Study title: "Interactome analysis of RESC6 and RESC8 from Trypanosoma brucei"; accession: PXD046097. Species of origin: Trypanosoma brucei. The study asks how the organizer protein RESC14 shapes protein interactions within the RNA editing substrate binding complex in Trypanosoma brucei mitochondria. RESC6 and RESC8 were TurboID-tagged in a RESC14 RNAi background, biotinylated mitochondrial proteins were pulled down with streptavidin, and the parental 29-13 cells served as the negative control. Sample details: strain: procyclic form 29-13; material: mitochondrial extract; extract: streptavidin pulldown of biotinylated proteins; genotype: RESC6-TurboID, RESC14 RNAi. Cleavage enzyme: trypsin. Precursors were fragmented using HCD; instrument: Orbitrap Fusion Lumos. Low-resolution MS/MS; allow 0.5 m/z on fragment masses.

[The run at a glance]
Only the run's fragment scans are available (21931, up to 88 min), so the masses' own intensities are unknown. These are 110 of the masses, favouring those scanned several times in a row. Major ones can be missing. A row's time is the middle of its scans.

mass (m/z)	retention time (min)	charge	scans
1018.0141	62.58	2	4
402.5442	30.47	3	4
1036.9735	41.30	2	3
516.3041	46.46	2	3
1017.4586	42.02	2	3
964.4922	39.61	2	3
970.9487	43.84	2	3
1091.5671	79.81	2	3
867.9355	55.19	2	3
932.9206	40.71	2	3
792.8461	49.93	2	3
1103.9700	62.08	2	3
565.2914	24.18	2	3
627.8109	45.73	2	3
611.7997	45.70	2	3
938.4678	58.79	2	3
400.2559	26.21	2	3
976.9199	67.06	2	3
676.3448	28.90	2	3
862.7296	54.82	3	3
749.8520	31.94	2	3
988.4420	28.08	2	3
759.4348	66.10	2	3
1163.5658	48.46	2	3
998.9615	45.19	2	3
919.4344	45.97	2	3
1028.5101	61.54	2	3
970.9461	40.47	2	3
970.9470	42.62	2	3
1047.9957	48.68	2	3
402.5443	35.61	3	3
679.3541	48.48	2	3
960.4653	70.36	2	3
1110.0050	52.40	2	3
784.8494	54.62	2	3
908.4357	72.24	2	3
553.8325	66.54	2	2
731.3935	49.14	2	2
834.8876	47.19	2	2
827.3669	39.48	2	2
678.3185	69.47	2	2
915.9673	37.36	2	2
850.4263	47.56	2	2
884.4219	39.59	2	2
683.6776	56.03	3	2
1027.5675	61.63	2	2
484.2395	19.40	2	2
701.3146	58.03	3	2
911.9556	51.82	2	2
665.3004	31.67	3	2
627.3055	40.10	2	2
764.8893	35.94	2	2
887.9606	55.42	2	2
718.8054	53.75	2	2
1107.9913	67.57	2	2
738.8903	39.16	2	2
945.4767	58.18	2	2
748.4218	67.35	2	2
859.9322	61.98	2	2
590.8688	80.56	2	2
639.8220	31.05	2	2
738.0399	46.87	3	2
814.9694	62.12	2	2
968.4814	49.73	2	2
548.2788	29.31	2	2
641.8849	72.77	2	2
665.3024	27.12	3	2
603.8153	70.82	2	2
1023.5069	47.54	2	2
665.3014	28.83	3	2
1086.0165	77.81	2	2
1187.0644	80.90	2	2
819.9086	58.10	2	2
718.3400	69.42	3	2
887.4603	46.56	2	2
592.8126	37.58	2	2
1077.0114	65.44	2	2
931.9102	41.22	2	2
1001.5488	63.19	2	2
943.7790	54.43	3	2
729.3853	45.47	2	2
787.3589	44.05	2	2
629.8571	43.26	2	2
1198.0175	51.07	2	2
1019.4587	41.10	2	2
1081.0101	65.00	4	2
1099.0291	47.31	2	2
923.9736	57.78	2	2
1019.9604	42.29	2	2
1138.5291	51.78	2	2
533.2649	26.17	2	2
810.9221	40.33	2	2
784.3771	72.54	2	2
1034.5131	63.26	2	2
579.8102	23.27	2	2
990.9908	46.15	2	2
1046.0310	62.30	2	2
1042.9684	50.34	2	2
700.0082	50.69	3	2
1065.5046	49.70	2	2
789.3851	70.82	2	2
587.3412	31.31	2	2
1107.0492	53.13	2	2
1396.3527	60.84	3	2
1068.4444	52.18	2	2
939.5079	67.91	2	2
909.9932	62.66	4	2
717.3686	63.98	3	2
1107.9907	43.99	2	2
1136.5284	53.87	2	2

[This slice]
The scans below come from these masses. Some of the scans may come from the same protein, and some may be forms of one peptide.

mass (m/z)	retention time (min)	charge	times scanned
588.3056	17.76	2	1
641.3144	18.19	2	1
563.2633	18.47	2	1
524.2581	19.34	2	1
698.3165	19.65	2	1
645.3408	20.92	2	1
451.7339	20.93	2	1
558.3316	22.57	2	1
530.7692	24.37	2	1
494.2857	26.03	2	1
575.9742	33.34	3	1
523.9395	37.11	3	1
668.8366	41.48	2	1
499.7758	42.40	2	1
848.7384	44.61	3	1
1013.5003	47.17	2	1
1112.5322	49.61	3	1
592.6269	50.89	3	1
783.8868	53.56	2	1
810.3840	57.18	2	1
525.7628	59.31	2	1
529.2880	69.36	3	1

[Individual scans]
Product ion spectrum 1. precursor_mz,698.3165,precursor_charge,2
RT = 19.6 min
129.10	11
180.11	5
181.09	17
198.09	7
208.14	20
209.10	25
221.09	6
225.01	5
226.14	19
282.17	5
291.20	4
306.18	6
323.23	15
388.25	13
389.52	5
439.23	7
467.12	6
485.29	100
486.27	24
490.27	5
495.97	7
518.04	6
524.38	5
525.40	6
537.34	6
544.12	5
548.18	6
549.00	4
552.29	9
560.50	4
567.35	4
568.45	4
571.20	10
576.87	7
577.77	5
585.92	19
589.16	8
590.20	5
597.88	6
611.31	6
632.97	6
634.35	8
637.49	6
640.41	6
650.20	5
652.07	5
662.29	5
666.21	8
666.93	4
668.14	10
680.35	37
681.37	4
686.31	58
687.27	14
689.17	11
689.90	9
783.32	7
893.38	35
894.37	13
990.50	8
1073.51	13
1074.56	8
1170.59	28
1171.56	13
Candidate: QPPPSC[Carbamidomethyl]EDPPKSG
Confidence in the match: 99%
Identified fragments: [(291.20, "y(3)+"), (388.25, "y(4)+"), (485.29, "y(5)+"), (1073.51, "y(10)+"), (537.34, "y(10)++"), (1170.59, "y(11)+"), (585.92, "y(11)++"), (634.35, "y(12)++"), (226.14, "b(2)+"), (323.23, "b(3)+"), (208.14, "b(2)-H2O+"), (209.10, "b(2)-NH3+"), (306.18, "b(3)-NH3+"), (490.27, "b(5)-NH3+"), (650.20, "b(6)-NH3+"), (893.38, "b(8)-H2O+"), (990.50, "b(9)-H2O+"), (198.09, "a(2)+"), (689.17, "precursor-H2O++"), (486.27, "y(5)+ M+1"), (1074.56, "y(10)+ M+1"), (1171.56, "y(11)+ M+1")]

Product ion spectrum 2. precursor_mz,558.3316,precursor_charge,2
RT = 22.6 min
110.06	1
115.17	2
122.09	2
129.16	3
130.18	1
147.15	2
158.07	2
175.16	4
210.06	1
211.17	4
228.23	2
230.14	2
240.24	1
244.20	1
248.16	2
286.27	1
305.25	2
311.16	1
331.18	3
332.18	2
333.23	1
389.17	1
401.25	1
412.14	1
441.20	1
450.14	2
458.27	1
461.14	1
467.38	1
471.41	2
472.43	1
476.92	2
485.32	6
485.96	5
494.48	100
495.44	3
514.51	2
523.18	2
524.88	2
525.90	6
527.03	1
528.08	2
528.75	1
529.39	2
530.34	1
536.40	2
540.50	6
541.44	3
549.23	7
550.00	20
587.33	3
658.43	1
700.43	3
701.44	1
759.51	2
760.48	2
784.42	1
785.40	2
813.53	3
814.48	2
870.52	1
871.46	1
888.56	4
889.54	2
Candidate: ARETEILRK
Confidence in the match: 99%
Identified fragments: [(529.39, "y(4)+"), (888.56, "y(7)+"), (587.33, "b(5)+"), (700.43, "b(6)+"), (813.53, "b(7)+"), (485.32, "b(8)++"), (129.16, "y(1)-H2O+"), (211.17, "b(2)-NH3+"), (701.44, "b(6)+ M+1"), (814.48, "b(7)+ M+1"), (889.54, "y(7)+ M+1")]

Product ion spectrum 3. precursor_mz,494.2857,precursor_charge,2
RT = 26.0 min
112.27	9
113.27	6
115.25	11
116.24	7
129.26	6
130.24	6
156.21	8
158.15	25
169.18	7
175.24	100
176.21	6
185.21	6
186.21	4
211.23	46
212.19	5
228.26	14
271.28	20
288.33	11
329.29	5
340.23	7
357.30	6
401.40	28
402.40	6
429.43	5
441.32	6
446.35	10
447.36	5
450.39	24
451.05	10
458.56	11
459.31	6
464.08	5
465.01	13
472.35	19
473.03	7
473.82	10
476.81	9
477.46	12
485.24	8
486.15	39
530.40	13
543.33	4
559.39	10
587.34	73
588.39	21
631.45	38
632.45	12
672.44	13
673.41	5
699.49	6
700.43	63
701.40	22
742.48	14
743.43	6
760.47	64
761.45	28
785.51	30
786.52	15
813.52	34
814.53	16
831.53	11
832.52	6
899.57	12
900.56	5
Compared with scan 2, the neutral mass is about 128.09 Da lighter. Shared peaks include scan 2's b(5)+, b(6)+ and b(7)+. Moved by the same mass: that scan's y(4)+ to 401.40 (y(3)+ here), y(7)+ to 760.47 (y(6)+ here).
Candidate: ARETEILR
Confidence in the match: 99%
Identified fragments: [(175.24, "y(1)+"), (288.33, "y(2)+"), (401.40, "y(3)+"), (530.40, "y(4)+"), (631.45, "y(5)+"), (760.47, "y(6)+"), (228.26, "b(2)+"), (357.30, "b(3)+"), (587.34, "b(5)+"), (700.43, "b(6)+"), (813.52, "b(7)+"), (158.15, "y(1)-NH3+"), (271.28, "y(2)-NH3+"), (742.48, "y(6)-H2O+"), (899.57, "y(7)-NH3+"), (211.23, "b(2)-NH3+"), (340.23, "b(3)-NH3+"), (441.32, "b(4)-NH3+"), (329.29, "a(3)+"), (559.39, "a(5)+"), (672.44, "a(6)+"), (486.15, "precursor-NH3++"), (402.40, "y(3)+ M+1"), (588.39, "b(5)+ M+1"), (632.45, "y(5)+ M+1"), (701.40, "b(6)+ M+1"), (761.45, "y(6)+ M+1"), (814.53, "b(7)+ M+1"), (900.56, "y(7)-NH3+ M+1")]

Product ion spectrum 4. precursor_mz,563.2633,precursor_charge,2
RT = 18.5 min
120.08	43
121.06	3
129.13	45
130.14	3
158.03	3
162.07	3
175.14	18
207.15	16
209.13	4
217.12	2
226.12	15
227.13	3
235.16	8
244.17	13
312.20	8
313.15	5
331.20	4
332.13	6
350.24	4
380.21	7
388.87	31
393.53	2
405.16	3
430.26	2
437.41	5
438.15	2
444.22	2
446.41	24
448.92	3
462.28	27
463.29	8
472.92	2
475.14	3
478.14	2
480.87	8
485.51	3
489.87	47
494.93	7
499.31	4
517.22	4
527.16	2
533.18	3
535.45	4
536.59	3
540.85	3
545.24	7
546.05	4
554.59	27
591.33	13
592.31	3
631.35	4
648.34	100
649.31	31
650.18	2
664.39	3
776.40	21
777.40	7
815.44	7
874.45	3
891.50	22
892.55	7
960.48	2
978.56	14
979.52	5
Candidate: FSDKGEGTER
Confidence in the match: 99%
Identified fragments: [(175.14, "y(1)+"), (405.16, "y(3)+"), (462.28, "y(4)+"), (591.33, "y(5)+"), (648.34, "y(6)+"), (776.40, "y(7)+"), (388.87, "y(7)++"), (891.50, "y(8)+"), (446.41, "y(8)++"), (978.56, "y(9)+"), (489.87, "y(9)++"), (235.16, "b(2)+"), (350.24, "b(3)+"), (664.39, "b(6)+"), (444.22, "y(4)-H2O+"), (631.35, "y(6)-NH3+"), (874.45, "y(8)-NH3+"), (960.48, "y(9)-H2O+"), (480.87, "y(9)-H2O++"), (217.12, "b(2)-H2O+"), (332.13, "b(3)-H2O+"), (517.22, "b(5)-H2O+"), (207.15, "a(2)+"), (554.59, "precursor-H2O++"), (463.29, "y(4)+ M+1"), (592.31, "y(5)+ M+1"), (649.31, "y(6)+ M+1"), (777.40, "y(7)+ M+1"), (892.55, "y(8)+ M+1"), (979.52, "y(9)+ M+1")]

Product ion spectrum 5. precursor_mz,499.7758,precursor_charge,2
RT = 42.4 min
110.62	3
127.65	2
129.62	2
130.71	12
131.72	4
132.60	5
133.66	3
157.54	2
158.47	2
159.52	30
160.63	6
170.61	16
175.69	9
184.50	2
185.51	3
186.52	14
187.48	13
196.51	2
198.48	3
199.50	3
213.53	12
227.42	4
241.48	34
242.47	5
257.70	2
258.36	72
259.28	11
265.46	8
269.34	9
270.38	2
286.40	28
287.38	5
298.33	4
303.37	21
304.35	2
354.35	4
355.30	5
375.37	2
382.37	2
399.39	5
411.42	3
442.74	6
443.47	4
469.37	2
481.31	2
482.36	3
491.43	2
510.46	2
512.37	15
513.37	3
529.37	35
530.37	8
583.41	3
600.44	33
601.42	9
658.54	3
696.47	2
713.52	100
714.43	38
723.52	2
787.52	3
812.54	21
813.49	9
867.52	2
Candidate: WVLAPEQR
Confidence in the match: 99%
Identified fragments: [(303.37, "y(2)+"), (529.37, "y(4)+"), (265.46, "y(4)++"), (600.44, "y(5)+"), (713.52, "y(6)+"), (812.54, "y(7)+"), (286.40, "b(2)+"), (399.39, "b(3)+"), (512.37, "y(4)-NH3+"), (583.41, "y(5)-NH3+"), (258.36, "a(2)+"), (513.37, "y(4)-NH3+ M+1"), (530.37, "y(4)+ M+1"), (601.42, "y(5)+ M+1"), (714.43, "y(6)+ M+1"), (813.49, "y(7)+ M+1")]

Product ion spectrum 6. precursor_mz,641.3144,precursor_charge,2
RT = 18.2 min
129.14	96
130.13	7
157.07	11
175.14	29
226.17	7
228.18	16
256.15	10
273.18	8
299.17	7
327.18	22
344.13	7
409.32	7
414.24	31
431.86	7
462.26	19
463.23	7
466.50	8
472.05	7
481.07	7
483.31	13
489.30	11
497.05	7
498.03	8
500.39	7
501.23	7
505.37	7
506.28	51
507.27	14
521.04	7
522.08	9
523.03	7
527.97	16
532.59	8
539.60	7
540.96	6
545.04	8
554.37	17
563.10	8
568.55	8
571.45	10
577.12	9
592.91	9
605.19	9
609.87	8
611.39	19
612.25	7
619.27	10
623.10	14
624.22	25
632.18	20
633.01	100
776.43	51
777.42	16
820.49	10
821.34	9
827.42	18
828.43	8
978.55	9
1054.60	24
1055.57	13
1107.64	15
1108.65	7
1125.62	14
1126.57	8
Against scan 4, the neutral mass is about 156.10 Da heavier. Recurring here: that scan's y(1)+, y(4)+ and y(7)+. Shifted by that mass: scan 4's b(3)+ to 506.28 (b(4)+ here), b(6)+ to 820.49 (b(7)+ here).
Candidate: RFSDKGEGTER
Confidence in the match: 99%
Identified fragments: [(175.14, "y(1)+"), (462.26, "y(4)+"), (776.43, "y(7)+"), (1125.62, "y(10)+"), (506.28, "b(4)+"), (820.49, "b(7)+"), (157.07, "y(1)-H2O+"), (489.30, "b(4)-NH3+"), (129.14, "a(1)+"), (554.37, "b(10)++ or y(10)-H2O++"), (978.55, "y(9)+ or b(9)+"), (632.18, "precursor-H2O++"), (463.23, "y(4)+ M+1"), (507.27, "b(4)+ M+1"), (777.42, "y(7)+ M+1"), (1126.57, "y(10)+ M+1")]

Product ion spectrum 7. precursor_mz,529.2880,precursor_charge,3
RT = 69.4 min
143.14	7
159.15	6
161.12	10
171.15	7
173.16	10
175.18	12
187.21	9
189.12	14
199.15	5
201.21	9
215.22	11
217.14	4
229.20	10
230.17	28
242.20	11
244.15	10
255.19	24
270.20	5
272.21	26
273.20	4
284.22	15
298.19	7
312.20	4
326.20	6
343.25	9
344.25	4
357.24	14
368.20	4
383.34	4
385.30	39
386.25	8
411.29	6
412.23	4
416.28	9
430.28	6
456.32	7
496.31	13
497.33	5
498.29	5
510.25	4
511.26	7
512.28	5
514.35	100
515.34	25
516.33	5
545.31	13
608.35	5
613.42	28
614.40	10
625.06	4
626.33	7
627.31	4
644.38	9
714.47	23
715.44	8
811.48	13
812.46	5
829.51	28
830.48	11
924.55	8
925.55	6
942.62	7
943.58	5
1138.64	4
Candidate: STLQDVLDTVELPR
Confidence in the match: 99%
Identified fragments: [(175.18, "y(1)+"), (272.21, "y(2)+"), (385.30, "y(3)+"), (514.35, "y(4)+"), (613.42, "y(5)+"), (714.47, "y(6)+"), (829.51, "y(7)+"), (942.62, "y(8)+"), (189.12, "b(2)+"), (430.28, "b(4)+"), (545.31, "b(5)+"), (644.38, "b(6)+"), (255.19, "y(2)-NH3+"), (496.31, "y(4)-H2O+"), (811.48, "y(7)-H2O+"), (924.55, "y(8)-H2O+"), (1138.64, "y(10)-H2O+"), (171.15, "b(2)-H2O+"), (284.22, "b(3)-H2O+"), (626.33, "b(6)-H2O+"), (161.12, "a(2)+"), (386.25, "y(3)+ M+1"), (515.34, "y(4)+ M+1"), (614.40, "y(5)+ M+1"), (715.44, "y(6)+ M+1"), (830.48, "y(7)+ M+1"), (943.58, "y(8)+ M+1")]

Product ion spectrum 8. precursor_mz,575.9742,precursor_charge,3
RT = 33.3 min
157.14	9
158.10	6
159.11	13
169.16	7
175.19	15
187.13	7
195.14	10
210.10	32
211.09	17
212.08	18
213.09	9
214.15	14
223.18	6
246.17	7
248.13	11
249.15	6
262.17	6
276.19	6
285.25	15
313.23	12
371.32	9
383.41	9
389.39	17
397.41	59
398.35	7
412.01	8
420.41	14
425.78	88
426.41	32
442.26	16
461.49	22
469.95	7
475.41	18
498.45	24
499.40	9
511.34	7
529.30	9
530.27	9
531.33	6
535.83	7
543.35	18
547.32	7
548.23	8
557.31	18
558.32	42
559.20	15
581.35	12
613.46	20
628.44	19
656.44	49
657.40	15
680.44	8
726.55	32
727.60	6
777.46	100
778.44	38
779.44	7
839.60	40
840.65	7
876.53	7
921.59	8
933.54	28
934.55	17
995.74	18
Candidate: RAVDTIHGVPVYNER
Confidence in the match: 99%
Identified fragments: [(175.19, "y(1)+"), (581.35, "y(4)+"), (680.44, "y(5)+"), (777.46, "y(6)+"), (876.53, "y(7)+"), (933.54, "y(8)+"), (535.83, "y(9)++"), (442.26, "b(4)+"), (543.35, "b(5)+"), (656.44, "b(6)+"), (397.41, "b(7)++"), (425.78, "b(8)++"), (475.41, "b(9)++"), (157.14, "y(1)-H2O+"), (628.44, "a(6)+"), (210.10, "b(2)-H2O+ or y(3)++"), (389.39, "y(6)++ or y(10)-H2O+++"), (657.40, "b(6)+ M+1"), (778.44, "y(6)+ M+1"), (934.55, "y(8)+ M+1")]

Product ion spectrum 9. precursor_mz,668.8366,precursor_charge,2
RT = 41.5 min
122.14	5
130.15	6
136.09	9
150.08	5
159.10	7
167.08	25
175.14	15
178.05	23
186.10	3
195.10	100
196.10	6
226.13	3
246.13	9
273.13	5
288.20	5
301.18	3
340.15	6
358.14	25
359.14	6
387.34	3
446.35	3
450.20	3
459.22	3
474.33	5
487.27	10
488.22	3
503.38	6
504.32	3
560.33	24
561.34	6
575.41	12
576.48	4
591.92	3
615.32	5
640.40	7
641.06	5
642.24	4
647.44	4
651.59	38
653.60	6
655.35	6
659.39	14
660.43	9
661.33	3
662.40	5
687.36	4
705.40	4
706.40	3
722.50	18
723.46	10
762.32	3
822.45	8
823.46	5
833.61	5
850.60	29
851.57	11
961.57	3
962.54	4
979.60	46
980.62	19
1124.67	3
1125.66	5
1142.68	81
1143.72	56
Candidate: GHYEQFTSVLR
Confidence in the match: 99%
Identified fragments: [(175.14, "y(1)+"), (387.34, "y(3)+"), (474.33, "y(4)+"), (575.41, "y(5)+"), (722.50, "y(6)+"), (850.60, "y(7)+"), (979.60, "y(8)+"), (1142.68, "y(9)+"), (640.40, "y(10)++"), (195.10, "b(2)+"), (358.14, "b(3)+"), (487.27, "b(4)+"), (615.32, "b(5)+"), (762.32, "b(6)+"), (705.40, "y(6)-NH3+"), (833.61, "y(7)-NH3+"), (961.57, "y(8)-H2O+"), (962.54, "y(8)-NH3+"), (1124.67, "y(9)-H2O+"), (1125.66, "y(9)-NH3+"), (340.15, "b(3)-H2O+"), (167.08, "a(2)+"), (459.22, "a(4)+"), (136.09, "imm. Y"), (359.14, "b(3)+ M+1"), (488.22, "b(4)+ M+1"), (576.48, "y(5)+ M+1"), (723.46, "y(6)+ M+1"), (851.57, "y(7)+ M+1"), (980.62, "y(8)+ M+1"), (1143.72, "y(9)+ M+1")]

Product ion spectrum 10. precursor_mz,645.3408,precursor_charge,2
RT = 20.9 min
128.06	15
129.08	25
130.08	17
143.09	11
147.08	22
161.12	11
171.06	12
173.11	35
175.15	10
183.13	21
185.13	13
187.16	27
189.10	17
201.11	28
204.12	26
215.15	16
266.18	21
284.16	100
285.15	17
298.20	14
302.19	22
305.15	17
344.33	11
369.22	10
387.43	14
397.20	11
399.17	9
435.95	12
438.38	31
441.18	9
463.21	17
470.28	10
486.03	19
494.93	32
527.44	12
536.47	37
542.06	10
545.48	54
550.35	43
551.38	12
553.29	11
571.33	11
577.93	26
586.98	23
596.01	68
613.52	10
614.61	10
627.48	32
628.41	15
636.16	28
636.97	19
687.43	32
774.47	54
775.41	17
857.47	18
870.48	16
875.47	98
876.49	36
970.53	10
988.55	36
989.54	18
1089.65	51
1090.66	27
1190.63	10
Candidate: VTTLTSHSSATGK
Confidence in the match: 99%
Identified fragments: [(147.08, "y(1)+"), (204.12, "y(2)+"), (305.15, "y(3)+"), (463.21, "y(5)+"), (550.35, "y(6)+"), (687.43, "y(7)+"), (344.33, "y(7)++"), (774.47, "y(8)+"), (875.47, "y(9)+"), (438.38, "y(9)++"), (988.55, "y(10)+"), (494.93, "y(10)++"), (1089.65, "y(11)+"), (545.48, "y(11)++"), (1190.63, "y(12)+"), (596.01, "y(12)++"), (201.11, "b(2)+"), (302.19, "b(3)+"), (129.08, "y(1)-H2O+"), (187.16, "y(2)-NH3+"), (857.47, "y(9)-H2O+"), (970.53, "y(10)-H2O+"), (183.13, "b(2)-H2O+"), (284.16, "b(3)-H2O+"), (397.20, "b(4)-H2O+"), (173.11, "a(2)+"), (551.38, "y(6)+ M+1"), (775.41, "y(8)+ M+1"), (876.49, "y(9)+ M+1"), (989.54, "y(10)+ M+1"), (1090.66, "y(11)+ M+1")]

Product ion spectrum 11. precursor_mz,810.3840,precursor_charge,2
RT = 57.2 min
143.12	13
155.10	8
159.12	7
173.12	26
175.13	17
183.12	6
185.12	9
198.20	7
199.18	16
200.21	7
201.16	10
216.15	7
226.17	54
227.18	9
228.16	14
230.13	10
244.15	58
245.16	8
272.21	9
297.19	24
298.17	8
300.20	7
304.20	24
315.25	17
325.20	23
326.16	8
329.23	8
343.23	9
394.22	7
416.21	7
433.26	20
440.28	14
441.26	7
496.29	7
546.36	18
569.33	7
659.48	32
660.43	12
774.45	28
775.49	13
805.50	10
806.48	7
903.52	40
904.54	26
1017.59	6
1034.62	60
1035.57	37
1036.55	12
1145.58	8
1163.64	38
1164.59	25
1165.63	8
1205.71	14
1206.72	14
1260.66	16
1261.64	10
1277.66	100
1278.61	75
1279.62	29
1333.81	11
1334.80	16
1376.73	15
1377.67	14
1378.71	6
Candidate: AATVNEMEDLLEER
Confidence in the match: 99%
Identified fragments: [(175.13, "y(1)+"), (304.20, "y(2)+"), (433.26, "y(3)+"), (546.36, "y(4)+"), (659.48, "y(5)+"), (774.45, "y(6)+"), (903.52, "y(7)+"), (1034.62, "y(8)+"), (1163.64, "y(9)+"), (1277.66, "y(10)+"), (1376.73, "y(11)+"), (143.12, "b(2)+"), (244.15, "b(3)+"), (343.23, "b(4)+"), (416.21, "y(3)-NH3+"), (1017.59, "y(8)-NH3+"), (1145.58, "y(9)-H2O+"), (1260.66, "y(10)-NH3+"), (226.17, "b(3)-H2O+"), (325.20, "b(4)-H2O+"), (440.28, "b(5)-NH3+"), (569.33, "b(6)-NH3+"), (216.15, "a(3)+"), (315.25, "a(4)+"), (660.43, "y(5)+ M+1"), (775.49, "y(6)+ M+1"), (904.54, "y(7)+ M+1"), (1035.57, "y(8)+ M+1"), (1164.59, "y(9)+ M+1"), (1261.64, "y(10)-NH3+ M+1"), (1278.61, "y(10)+ M+1"), (1377.67, "y(11)+ M+1")]

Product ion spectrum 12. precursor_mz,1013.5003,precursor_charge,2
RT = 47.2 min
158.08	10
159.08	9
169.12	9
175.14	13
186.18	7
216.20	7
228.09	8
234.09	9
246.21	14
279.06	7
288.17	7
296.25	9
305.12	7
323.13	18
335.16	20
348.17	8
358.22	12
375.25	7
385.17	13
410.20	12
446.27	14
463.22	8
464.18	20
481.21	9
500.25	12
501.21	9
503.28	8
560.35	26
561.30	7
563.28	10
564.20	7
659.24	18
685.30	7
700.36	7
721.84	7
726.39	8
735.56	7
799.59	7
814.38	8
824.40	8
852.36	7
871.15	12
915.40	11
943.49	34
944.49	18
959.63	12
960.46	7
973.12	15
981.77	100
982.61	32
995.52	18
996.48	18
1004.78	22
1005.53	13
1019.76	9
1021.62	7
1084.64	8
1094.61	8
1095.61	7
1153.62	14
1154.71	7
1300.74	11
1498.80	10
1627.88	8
Candidate: RLDDVNTEPLM[Oxidation]YVETSK
Confidence in the match: 99%
Identified fragments: [(234.09, "y(2)+"), (335.16, "y(3)+"), (464.18, "y(4)+"), (563.28, "y(5)+"), (726.39, "y(6)+"), (385.17, "b(3)+"), (500.25, "b(4)+"), (814.38, "b(7)+"), (943.49, "b(8)+"), (1153.62, "b(10)+"), (1300.74, "b(11)+"), (216.20, "y(2)-H2O+"), (446.27, "y(4)-H2O+"), (685.30, "a(6)+"), (915.40, "a(8)+"), (1004.78, "precursor-H2O++"), (944.49, "b(8)+ M+1"), (1154.71, "b(10)+ M+1")]

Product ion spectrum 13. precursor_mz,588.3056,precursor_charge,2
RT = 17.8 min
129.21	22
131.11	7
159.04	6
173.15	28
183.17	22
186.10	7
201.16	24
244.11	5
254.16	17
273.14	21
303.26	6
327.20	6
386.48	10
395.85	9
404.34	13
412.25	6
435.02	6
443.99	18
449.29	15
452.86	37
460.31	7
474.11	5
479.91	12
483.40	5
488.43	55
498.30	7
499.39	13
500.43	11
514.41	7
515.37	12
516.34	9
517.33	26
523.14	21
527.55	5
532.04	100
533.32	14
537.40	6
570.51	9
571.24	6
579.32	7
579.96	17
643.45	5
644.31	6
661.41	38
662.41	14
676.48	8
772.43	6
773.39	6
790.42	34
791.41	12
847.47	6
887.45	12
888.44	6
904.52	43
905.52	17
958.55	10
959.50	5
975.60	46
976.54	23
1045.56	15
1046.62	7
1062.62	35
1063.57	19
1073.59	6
Candidate: LSANEEQTRK
Confidence in the match: 99%
Identified fragments: [(303.26, "y(2)+"), (404.34, "y(3)+"), (661.41, "y(5)+"), (790.42, "y(6)+"), (395.85, "y(6)++"), (904.52, "y(7)+"), (452.86, "y(7)++"), (975.60, "y(8)+"), (488.43, "y(8)++"), (1062.62, "y(9)+"), (532.04, "y(9)++"), (201.16, "b(2)+"), (644.31, "b(6)+"), (129.21, "y(1)-H2O+"), (514.41, "y(4)-H2O+"), (643.45, "y(5)-H2O+"), (887.45, "y(7)-NH3+"), (958.55, "y(8)-NH3+"), (1045.56, "y(9)-NH3+"), (183.17, "b(2)-H2O+"), (254.16, "b(3)-H2O+"), (498.30, "b(5)-NH3+"), (173.15, "a(2)+"), (244.11, "a(3)+"), (515.37, "b(5)+ or y(4)-NH3+"), (579.32, "precursor-H2O++"), (662.41, "y(5)+ M+1"), (791.41, "y(6)+ M+1"), (888.44, "y(7)-NH3+ M+1"), (905.52, "y(7)+ M+1"), (959.50, "y(8)-NH3+ M+1"), (976.54, "y(8)+ M+1"), (1046.62, "y(9)-NH3+ M+1"), (1063.57, "y(9)+ M+1")]

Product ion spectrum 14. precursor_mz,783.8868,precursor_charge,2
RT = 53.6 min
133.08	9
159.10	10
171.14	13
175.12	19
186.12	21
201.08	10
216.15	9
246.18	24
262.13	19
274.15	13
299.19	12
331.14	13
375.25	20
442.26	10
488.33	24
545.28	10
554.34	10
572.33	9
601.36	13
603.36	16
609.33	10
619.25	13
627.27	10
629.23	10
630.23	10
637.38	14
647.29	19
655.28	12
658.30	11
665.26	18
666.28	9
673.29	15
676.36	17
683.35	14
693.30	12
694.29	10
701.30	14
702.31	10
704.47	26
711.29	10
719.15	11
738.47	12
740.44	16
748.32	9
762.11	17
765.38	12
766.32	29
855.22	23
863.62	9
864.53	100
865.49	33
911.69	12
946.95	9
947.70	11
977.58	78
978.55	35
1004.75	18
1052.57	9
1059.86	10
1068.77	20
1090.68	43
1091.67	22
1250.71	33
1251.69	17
Candidate: GASTC[Carbamidomethyl]LIC[Carbamidomethyl]TDILSR
Confidence in the match: 99%
Identified fragments: [(175.12, "y(1)+"), (262.13, "y(2)+"), (375.25, "y(3)+"), (488.33, "y(4)+"), (603.36, "y(5)+"), (704.47, "y(6)+"), (864.53, "y(7)+"), (977.58, "y(8)+"), (1090.68, "y(9)+"), (1250.71, "y(10)+"), (676.36, "y(11)++"), (216.15, "b(3)+"), (299.19, "b(4)-H2O+"), (572.33, "b(6)-H2O+"), (865.49, "y(7)+ M+1"), (978.55, "y(8)+ M+1"), (1091.67, "y(9)+ M+1"), (1251.69, "y(10)+ M+1")]

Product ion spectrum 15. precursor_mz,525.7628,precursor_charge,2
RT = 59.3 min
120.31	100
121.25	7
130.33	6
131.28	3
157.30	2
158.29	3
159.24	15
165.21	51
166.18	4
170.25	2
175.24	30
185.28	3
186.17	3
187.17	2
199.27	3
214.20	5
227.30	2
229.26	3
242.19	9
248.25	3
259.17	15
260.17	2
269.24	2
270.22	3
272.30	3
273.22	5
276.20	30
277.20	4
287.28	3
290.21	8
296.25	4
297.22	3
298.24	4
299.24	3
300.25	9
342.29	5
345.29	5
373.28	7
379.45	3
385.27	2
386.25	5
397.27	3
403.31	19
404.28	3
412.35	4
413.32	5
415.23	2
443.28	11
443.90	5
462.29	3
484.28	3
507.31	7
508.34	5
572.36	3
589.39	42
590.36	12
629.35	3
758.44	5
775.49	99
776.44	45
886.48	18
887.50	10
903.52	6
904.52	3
Candidate: FQWWLDR
Confidence in the match: 99%
Identified fragments: [(175.24, "y(1)+"), (290.21, "y(2)+"), (403.31, "y(3)+"), (589.39, "y(4)+"), (775.49, "y(5)+"), (903.52, "y(6)+"), (276.20, "b(2)+"), (462.29, "b(3)+"), (272.30, "y(2)-H2O+"), (273.22, "y(2)-NH3+"), (385.27, "y(3)-H2O+"), (386.25, "y(3)-NH3+"), (572.36, "y(4)-NH3+"), (758.44, "y(5)-NH3+"), (886.48, "y(6)-NH3+"), (443.28, "y(6)-H2O++"), (259.17, "b(2)-NH3+"), (248.25, "a(2)+"), (159.24, "imm. W"), (404.28, "y(3)+ M+1"), (590.36, "y(4)+ M+1"), (776.44, "y(5)+ M+1"), (887.50, "y(6)-NH3+ M+1"), (904.52, "y(6)+ M+1")]

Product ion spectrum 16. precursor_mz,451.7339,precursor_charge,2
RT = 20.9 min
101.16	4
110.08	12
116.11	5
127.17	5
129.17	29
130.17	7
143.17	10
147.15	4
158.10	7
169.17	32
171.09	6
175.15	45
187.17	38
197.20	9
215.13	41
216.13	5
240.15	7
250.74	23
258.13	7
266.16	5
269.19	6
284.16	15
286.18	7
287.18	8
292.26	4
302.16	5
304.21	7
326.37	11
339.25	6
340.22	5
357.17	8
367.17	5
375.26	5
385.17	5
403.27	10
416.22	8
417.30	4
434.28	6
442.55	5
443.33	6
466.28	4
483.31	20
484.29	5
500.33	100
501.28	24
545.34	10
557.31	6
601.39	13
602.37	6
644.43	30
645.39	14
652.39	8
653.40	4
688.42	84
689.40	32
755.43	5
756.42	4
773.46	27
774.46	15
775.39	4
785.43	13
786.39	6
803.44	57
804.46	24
Candidate: VDSTPVER
Confidence in the match: 99%
Identified fragments: [(175.15, "y(1)+"), (304.21, "y(2)+"), (500.33, "y(4)+"), (250.74, "y(4)++"), (601.39, "y(5)+"), (688.42, "y(6)+"), (803.44, "y(7)+"), (215.13, "b(2)+"), (302.16, "b(3)+"), (158.10, "y(1)-NH3+"), (286.18, "y(2)-H2O+"), (287.18, "y(2)-NH3+"), (483.31, "y(4)-NH3+"), (785.43, "y(7)-H2O+"), (197.20, "b(2)-H2O+"), (284.16, "b(3)-H2O+"), (187.17, "a(2)+"), (375.26, "a(4)+"), (403.27, "y(3)+ or b(4)+"), (484.29, "y(4)-NH3+ M+1"), (501.28, "y(4)+ M+1"), (602.37, "y(5)+ M+1"), (689.40, "y(6)+ M+1"), (804.46, "y(7)+ M+1")]

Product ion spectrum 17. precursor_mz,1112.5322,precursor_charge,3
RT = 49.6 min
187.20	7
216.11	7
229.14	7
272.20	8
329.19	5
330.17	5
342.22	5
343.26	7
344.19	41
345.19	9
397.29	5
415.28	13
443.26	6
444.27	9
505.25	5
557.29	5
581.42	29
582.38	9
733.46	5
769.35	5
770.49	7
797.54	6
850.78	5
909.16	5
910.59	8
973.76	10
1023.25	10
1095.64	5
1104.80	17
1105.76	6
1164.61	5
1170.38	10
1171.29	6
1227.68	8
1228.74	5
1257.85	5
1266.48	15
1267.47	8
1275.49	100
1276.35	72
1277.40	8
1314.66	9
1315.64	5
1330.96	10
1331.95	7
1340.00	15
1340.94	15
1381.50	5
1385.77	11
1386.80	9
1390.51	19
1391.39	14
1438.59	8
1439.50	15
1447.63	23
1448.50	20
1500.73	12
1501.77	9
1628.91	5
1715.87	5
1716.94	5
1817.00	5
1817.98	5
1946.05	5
Candidate: LDDVNTEPLMYVETSKDASSTELTDHTAPR
Confidence in the match: 99%
Identified fragments: [(272.20, "y(2)+"), (343.26, "y(3)+"), (444.27, "y(4)+"), (581.42, "y(5)+"), (797.54, "y(7)+"), (910.59, "y(8)+"), (1227.68, "y(11)+"), (1314.66, "y(12)+"), (1385.77, "y(13)+"), (1500.73, "y(14)+"), (1628.91, "y(15)+"), (1715.87, "y(16)+"), (1817.00, "y(17)+"), (909.16, "y(17)++"), (1946.05, "y(18)+"), (973.76, "y(18)++"), (1023.25, "y(19)++"), (1104.80, "y(20)++"), (1170.38, "y(21)++"), (1275.49, "y(23)++"), (850.78, "y(23)+++"), (1340.00, "y(24)++"), (1390.51, "y(25)++"), (1447.63, "y(26)++"), (229.14, "b(2)+"), (344.19, "b(3)+"), (443.26, "b(4)+"), (557.29, "b(5)+"), (1095.64, "y(20)-H2O++"), (769.35, "b(7)-H2O+"), (415.28, "a(4)+"), (1266.48, "y(23)-H2O++ or y(23)-NH3++"), (582.38, "y(5)+ M+1"), (1228.74, "y(11)+ M+1"), (1315.64, "y(12)+ M+1"), (1386.80, "y(13)+ M+1"), (1716.94, "y(16)+ M+1")]

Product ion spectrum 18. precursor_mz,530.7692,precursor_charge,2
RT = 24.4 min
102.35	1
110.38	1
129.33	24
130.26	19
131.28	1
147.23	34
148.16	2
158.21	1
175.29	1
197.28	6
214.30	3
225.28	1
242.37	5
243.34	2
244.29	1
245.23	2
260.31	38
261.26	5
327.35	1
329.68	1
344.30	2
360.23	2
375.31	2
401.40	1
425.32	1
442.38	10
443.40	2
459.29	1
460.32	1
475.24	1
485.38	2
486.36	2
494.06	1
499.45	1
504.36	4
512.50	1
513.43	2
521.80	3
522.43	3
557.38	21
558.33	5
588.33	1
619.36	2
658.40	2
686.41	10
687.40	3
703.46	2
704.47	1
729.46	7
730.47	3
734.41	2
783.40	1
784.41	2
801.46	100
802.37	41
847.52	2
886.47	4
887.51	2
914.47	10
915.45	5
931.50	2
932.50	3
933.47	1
Candidate: GRIDDEDLK
Confidence in the match: 99%
Identified fragments: [(147.23, "y(1)+"), (260.31, "y(2)+"), (375.31, "y(3)+"), (504.36, "y(4)+"), (847.52, "y(7)+"), (214.30, "b(2)+"), (442.38, "b(4)+"), (557.38, "b(5)+"), (686.41, "b(6)+"), (801.46, "b(7)+"), (914.47, "b(8)+"), (129.33, "y(1)-H2O+"), (242.37, "y(2)-H2O+"), (197.28, "b(2)-NH3+"), (886.47, "a(8)+"), (521.80, "precursor-H2O++"), (443.40, "b(4)+ M+1"), (558.33, "b(5)+ M+1"), (687.40, "b(6)+ M+1"), (802.37, "b(7)+ M+1"), (915.45, "b(8)+ M+1")]

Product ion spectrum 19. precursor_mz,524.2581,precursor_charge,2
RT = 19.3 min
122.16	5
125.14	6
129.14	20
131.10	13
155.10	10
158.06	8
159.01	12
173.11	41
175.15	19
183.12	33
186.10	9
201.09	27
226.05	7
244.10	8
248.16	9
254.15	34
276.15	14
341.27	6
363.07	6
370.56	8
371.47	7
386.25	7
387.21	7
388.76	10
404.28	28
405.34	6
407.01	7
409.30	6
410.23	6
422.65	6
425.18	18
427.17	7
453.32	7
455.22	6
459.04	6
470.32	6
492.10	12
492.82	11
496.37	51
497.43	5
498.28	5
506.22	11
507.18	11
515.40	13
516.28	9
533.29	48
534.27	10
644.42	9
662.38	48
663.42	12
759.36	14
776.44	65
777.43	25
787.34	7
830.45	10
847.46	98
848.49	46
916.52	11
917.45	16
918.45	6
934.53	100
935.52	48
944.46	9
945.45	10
Compared with scan 13, this peptide measures about 128.10 Da lighter. Recurring here: that scan's b(2)+ and b(6)+. Moved by the same mass: scan 13's y(2)+ to 175.15 (y(1)+ here), y(3)+ to 276.15 (y(2)+ here), y(5)+ to 533.29 (y(4)+ here), y(6)+ to 662.38 (y(5)+ here), y(7)+ to 776.44 (y(6)+ here).
Candidate: LSANEEQTR
Confidence in the match: 99%
Identified fragments: [(175.15, "y(1)+"), (276.15, "y(2)+"), (404.28, "y(3)+"), (533.29, "y(4)+"), (662.38, "y(5)+"), (776.44, "y(6)+"), (388.76, "y(6)++"), (847.46, "y(7)+"), (934.53, "y(8)+"), (201.09, "b(2)+"), (644.42, "b(6)+"), (158.06, "y(1)-NH3+"), (759.36, "y(6)-NH3+"), (830.45, "y(7)-NH3+"), (916.52, "y(8)-H2O+"), (917.45, "y(8)-NH3+"), (183.12, "b(2)-H2O+"), (254.15, "b(3)-H2O+"), (498.28, "b(5)-NH3+"), (173.11, "a(2)+"), (405.34, "y(3)+ M+1"), (534.27, "y(4)+ M+1"), (663.42, "y(5)+ M+1"), (777.43, "y(6)+ M+1"), (848.49, "y(7)+ M+1"), (918.45, "y(8)-NH3+ M+1"), (935.52, "y(8)+ M+1")]

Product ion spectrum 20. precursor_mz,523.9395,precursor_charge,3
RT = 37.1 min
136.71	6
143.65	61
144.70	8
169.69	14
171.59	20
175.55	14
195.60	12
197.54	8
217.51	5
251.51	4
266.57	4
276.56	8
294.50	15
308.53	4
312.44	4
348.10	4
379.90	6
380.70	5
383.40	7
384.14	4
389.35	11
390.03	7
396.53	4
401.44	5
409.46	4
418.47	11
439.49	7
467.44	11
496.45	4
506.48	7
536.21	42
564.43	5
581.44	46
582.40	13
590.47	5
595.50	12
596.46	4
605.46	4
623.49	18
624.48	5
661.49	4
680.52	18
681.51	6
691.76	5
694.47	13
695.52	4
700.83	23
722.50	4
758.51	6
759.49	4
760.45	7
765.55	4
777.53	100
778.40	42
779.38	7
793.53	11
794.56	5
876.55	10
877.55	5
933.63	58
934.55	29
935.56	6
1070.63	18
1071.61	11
Relative to scan 8, the neutral mass is about 156.10 Da lighter. The peaks in common include scan 8's y(4)+, y(5)+, y(6)+, y(7)+, y(8)+ and y(9)++.
Candidate: AVDTIHGVPVYNER
Confidence in the match: 99%
Identified fragments: [(418.47, "y(3)+"), (581.44, "y(4)+"), (680.52, "y(5)+"), (777.53, "y(6)+"), (876.55, "y(7)+"), (933.63, "y(8)+"), (1070.63, "y(9)+"), (536.21, "y(9)++"), (700.83, "y(12)++"), (143.65, "b(3)++"), (694.47, "b(7)+"), (793.53, "b(8)+"), (564.43, "y(4)-NH3+"), (389.35, "y(6)++ or y(10)-H2O+++"), (467.44, "y(8)++ or y(12)+++"), (582.40, "y(4)+ M+1"), (681.51, "y(5)+ M+1"), (695.52, "b(7)+ M+1"), (778.40, "y(6)+ M+1"), (794.56, "b(8)+ M+1"), (877.55, "y(7)+ M+1"), (934.55, "y(8)+ M+1"), (1071.61, "y(9)+ M+1")]

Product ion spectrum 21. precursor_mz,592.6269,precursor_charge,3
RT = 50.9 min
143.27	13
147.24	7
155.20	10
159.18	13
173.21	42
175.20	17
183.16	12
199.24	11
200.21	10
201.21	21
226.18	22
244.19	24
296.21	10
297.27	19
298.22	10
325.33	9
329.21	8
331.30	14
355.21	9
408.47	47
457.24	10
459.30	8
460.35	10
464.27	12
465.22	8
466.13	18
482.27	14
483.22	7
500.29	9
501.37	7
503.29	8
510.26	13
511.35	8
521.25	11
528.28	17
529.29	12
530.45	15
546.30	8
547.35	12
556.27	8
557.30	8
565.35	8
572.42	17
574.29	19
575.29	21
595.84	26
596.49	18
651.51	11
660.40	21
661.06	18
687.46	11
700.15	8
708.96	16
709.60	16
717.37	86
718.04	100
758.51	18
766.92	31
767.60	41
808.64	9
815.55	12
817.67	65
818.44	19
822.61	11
Compared with scan 11, this peptide measures about 156.11 Da heavier. Shared peaks include scan 11's b(2)+, b(3)+ and y(1)+. Shifted by that mass: scan 11's y(2)+ to 460.35 (y(3)+ here), y(5)+ to 815.55 (y(6)+ here).
Candidate: AATVNEMEDLLEERR
Confidence in the match: 99%
Identified fragments: [(175.20, "y(1)+"), (331.30, "y(2)+"), (460.35, "y(3)+"), (815.55, "y(6)+"), (408.47, "y(6)++"), (466.13, "y(7)++"), (530.45, "y(8)++"), (595.84, "y(9)++"), (660.40, "y(10)++"), (766.92, "y(12)++"), (817.67, "y(13)++"), (143.27, "b(2)+"), (244.19, "b(3)+"), (457.24, "b(5)+"), (226.18, "b(3)-H2O+"), (325.33, "b(4)-H2O+"), (717.37, "b(7)+ or y(11)++")]

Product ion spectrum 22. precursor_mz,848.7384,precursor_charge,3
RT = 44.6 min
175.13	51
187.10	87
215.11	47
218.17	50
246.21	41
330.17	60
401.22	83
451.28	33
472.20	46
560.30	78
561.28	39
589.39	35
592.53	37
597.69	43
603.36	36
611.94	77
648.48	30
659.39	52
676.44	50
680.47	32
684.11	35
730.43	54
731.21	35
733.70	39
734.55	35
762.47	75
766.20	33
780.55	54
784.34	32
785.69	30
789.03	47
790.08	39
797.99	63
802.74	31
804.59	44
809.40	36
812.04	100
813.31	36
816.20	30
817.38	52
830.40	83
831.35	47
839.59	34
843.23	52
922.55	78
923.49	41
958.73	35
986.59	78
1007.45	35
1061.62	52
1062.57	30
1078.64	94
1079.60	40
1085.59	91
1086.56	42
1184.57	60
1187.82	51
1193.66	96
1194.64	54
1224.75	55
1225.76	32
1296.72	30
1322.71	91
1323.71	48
Candidate: GLNDDSRVEVHEDGVLENDIYR
Confidence in the match: 99%
Identified fragments: [(175.13, "y(1)+"), (451.28, "y(3)+"), (680.47, "y(5)+"), (809.40, "y(6)+"), (922.55, "y(7)+"), (1078.64, "y(9)+"), (1193.66, "y(10)+"), (1322.71, "y(11)+"), (730.43, "y(12)++"), (648.48, "y(16)+++"), (1187.82, "y(20)++"), (986.59, "b(9)+"), (1085.59, "b(10)+"), (611.94, "b(11)++"), (676.44, "b(12)++"), (762.47, "b(14)++"), (812.04, "b(15)++"), (923.49, "y(7)+ M+1"), (1079.60, "y(9)+ M+1"), (1086.56, "b(10)+ M+1"), (1194.64, "y(10)+ M+1"), (1323.71, "y(11)+ M+1")]

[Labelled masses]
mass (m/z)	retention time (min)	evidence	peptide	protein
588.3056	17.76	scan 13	LSANEEQTRK	Uncharacterized protein (Q386X1)
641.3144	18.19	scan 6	RFSDKGEGTER	Uncharacterized protein (Q386X1)
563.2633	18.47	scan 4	FSDKGEGTER	Uncharacterized protein (Q386X1)
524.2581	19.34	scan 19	LSANEEQTR	Uncharacterized protein (Q386X1)
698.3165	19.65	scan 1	QPPPSC[Carbamidomethyl]EDPPKSG	Uncharacterized protein (Q386X1)
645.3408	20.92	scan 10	VTTLTSHSSATGK	ATP-dependent RNA helicase (Q38AQ5)
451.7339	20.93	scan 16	VDSTPVER	Uncharacterized protein (Q386X1)
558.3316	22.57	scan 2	ARETEILRK	Uncharacterized protein (Q386X1)
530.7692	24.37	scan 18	GRIDDEDLK	Uncharacterized protein (Q386X1)
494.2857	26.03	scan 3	ARETEILR	Uncharacterized protein (Q386X1)
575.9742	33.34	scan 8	RAVDTIHGVPVYNER	Uncharacterized protein (Q386X1)
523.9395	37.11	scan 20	AVDTIHGVPVYNER	Uncharacterized protein (Q386X1)
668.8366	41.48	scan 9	GHYEQFTSVLR	Uncharacterized protein (Q386X1)
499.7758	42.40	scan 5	WVLAPEQR	Uncharacterized protein (Q386X1)
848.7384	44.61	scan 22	GLNDDSRVEVHEDGVLENDIYR	Uncharacterized protein (Q386X1)
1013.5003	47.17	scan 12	RLDDVNTEPLM[Oxidation]YVETSK	Uncharacterized protein (Q386X1)
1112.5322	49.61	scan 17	LDDVNTEPLMYVETSKDASSTELTDHTAPR	Uncharacterized protein (Q386X1)
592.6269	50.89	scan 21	AATVNEMEDLLEERR	Uncharacterized protein (Q386X1)
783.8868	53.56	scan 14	GASTC[Carbamidomethyl]LIC[Carbamidomethyl]TDILSR	ATP-dependent RNA helicase (Q38AQ5)
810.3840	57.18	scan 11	AATVNEMEDLLEER	Uncharacterized protein (Q386X1)
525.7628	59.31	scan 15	FQWWLDR	Uncharacterized protein (Q386X1)
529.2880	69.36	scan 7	STLQDVLDTVELPR	Uncharacterized protein (Q386X1)

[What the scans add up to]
- Scans 1, 2, 3, 4, 5, 6, 7, 8, 9, 11, 12, 13, 15, 16, 17, 18, 19, 20, 21 and 22: 20 peptides of Uncharacterized protein (Tb11.39.0010, Q386X1). These scans cover residues 24-31, 46-76, 117-133, 149-162, 193-201, 242-256, 311-317, 323-347, 373-383, 387-408, 423-433 and 483-495 of its 495 residues.
- Scans 10 and 14: 2 peptides of ATP-dependent RNA helicase (Tb10.6k15.3650, Q38AQ5). These scans cover residues 389-401 and 411-424 of its 550 residues.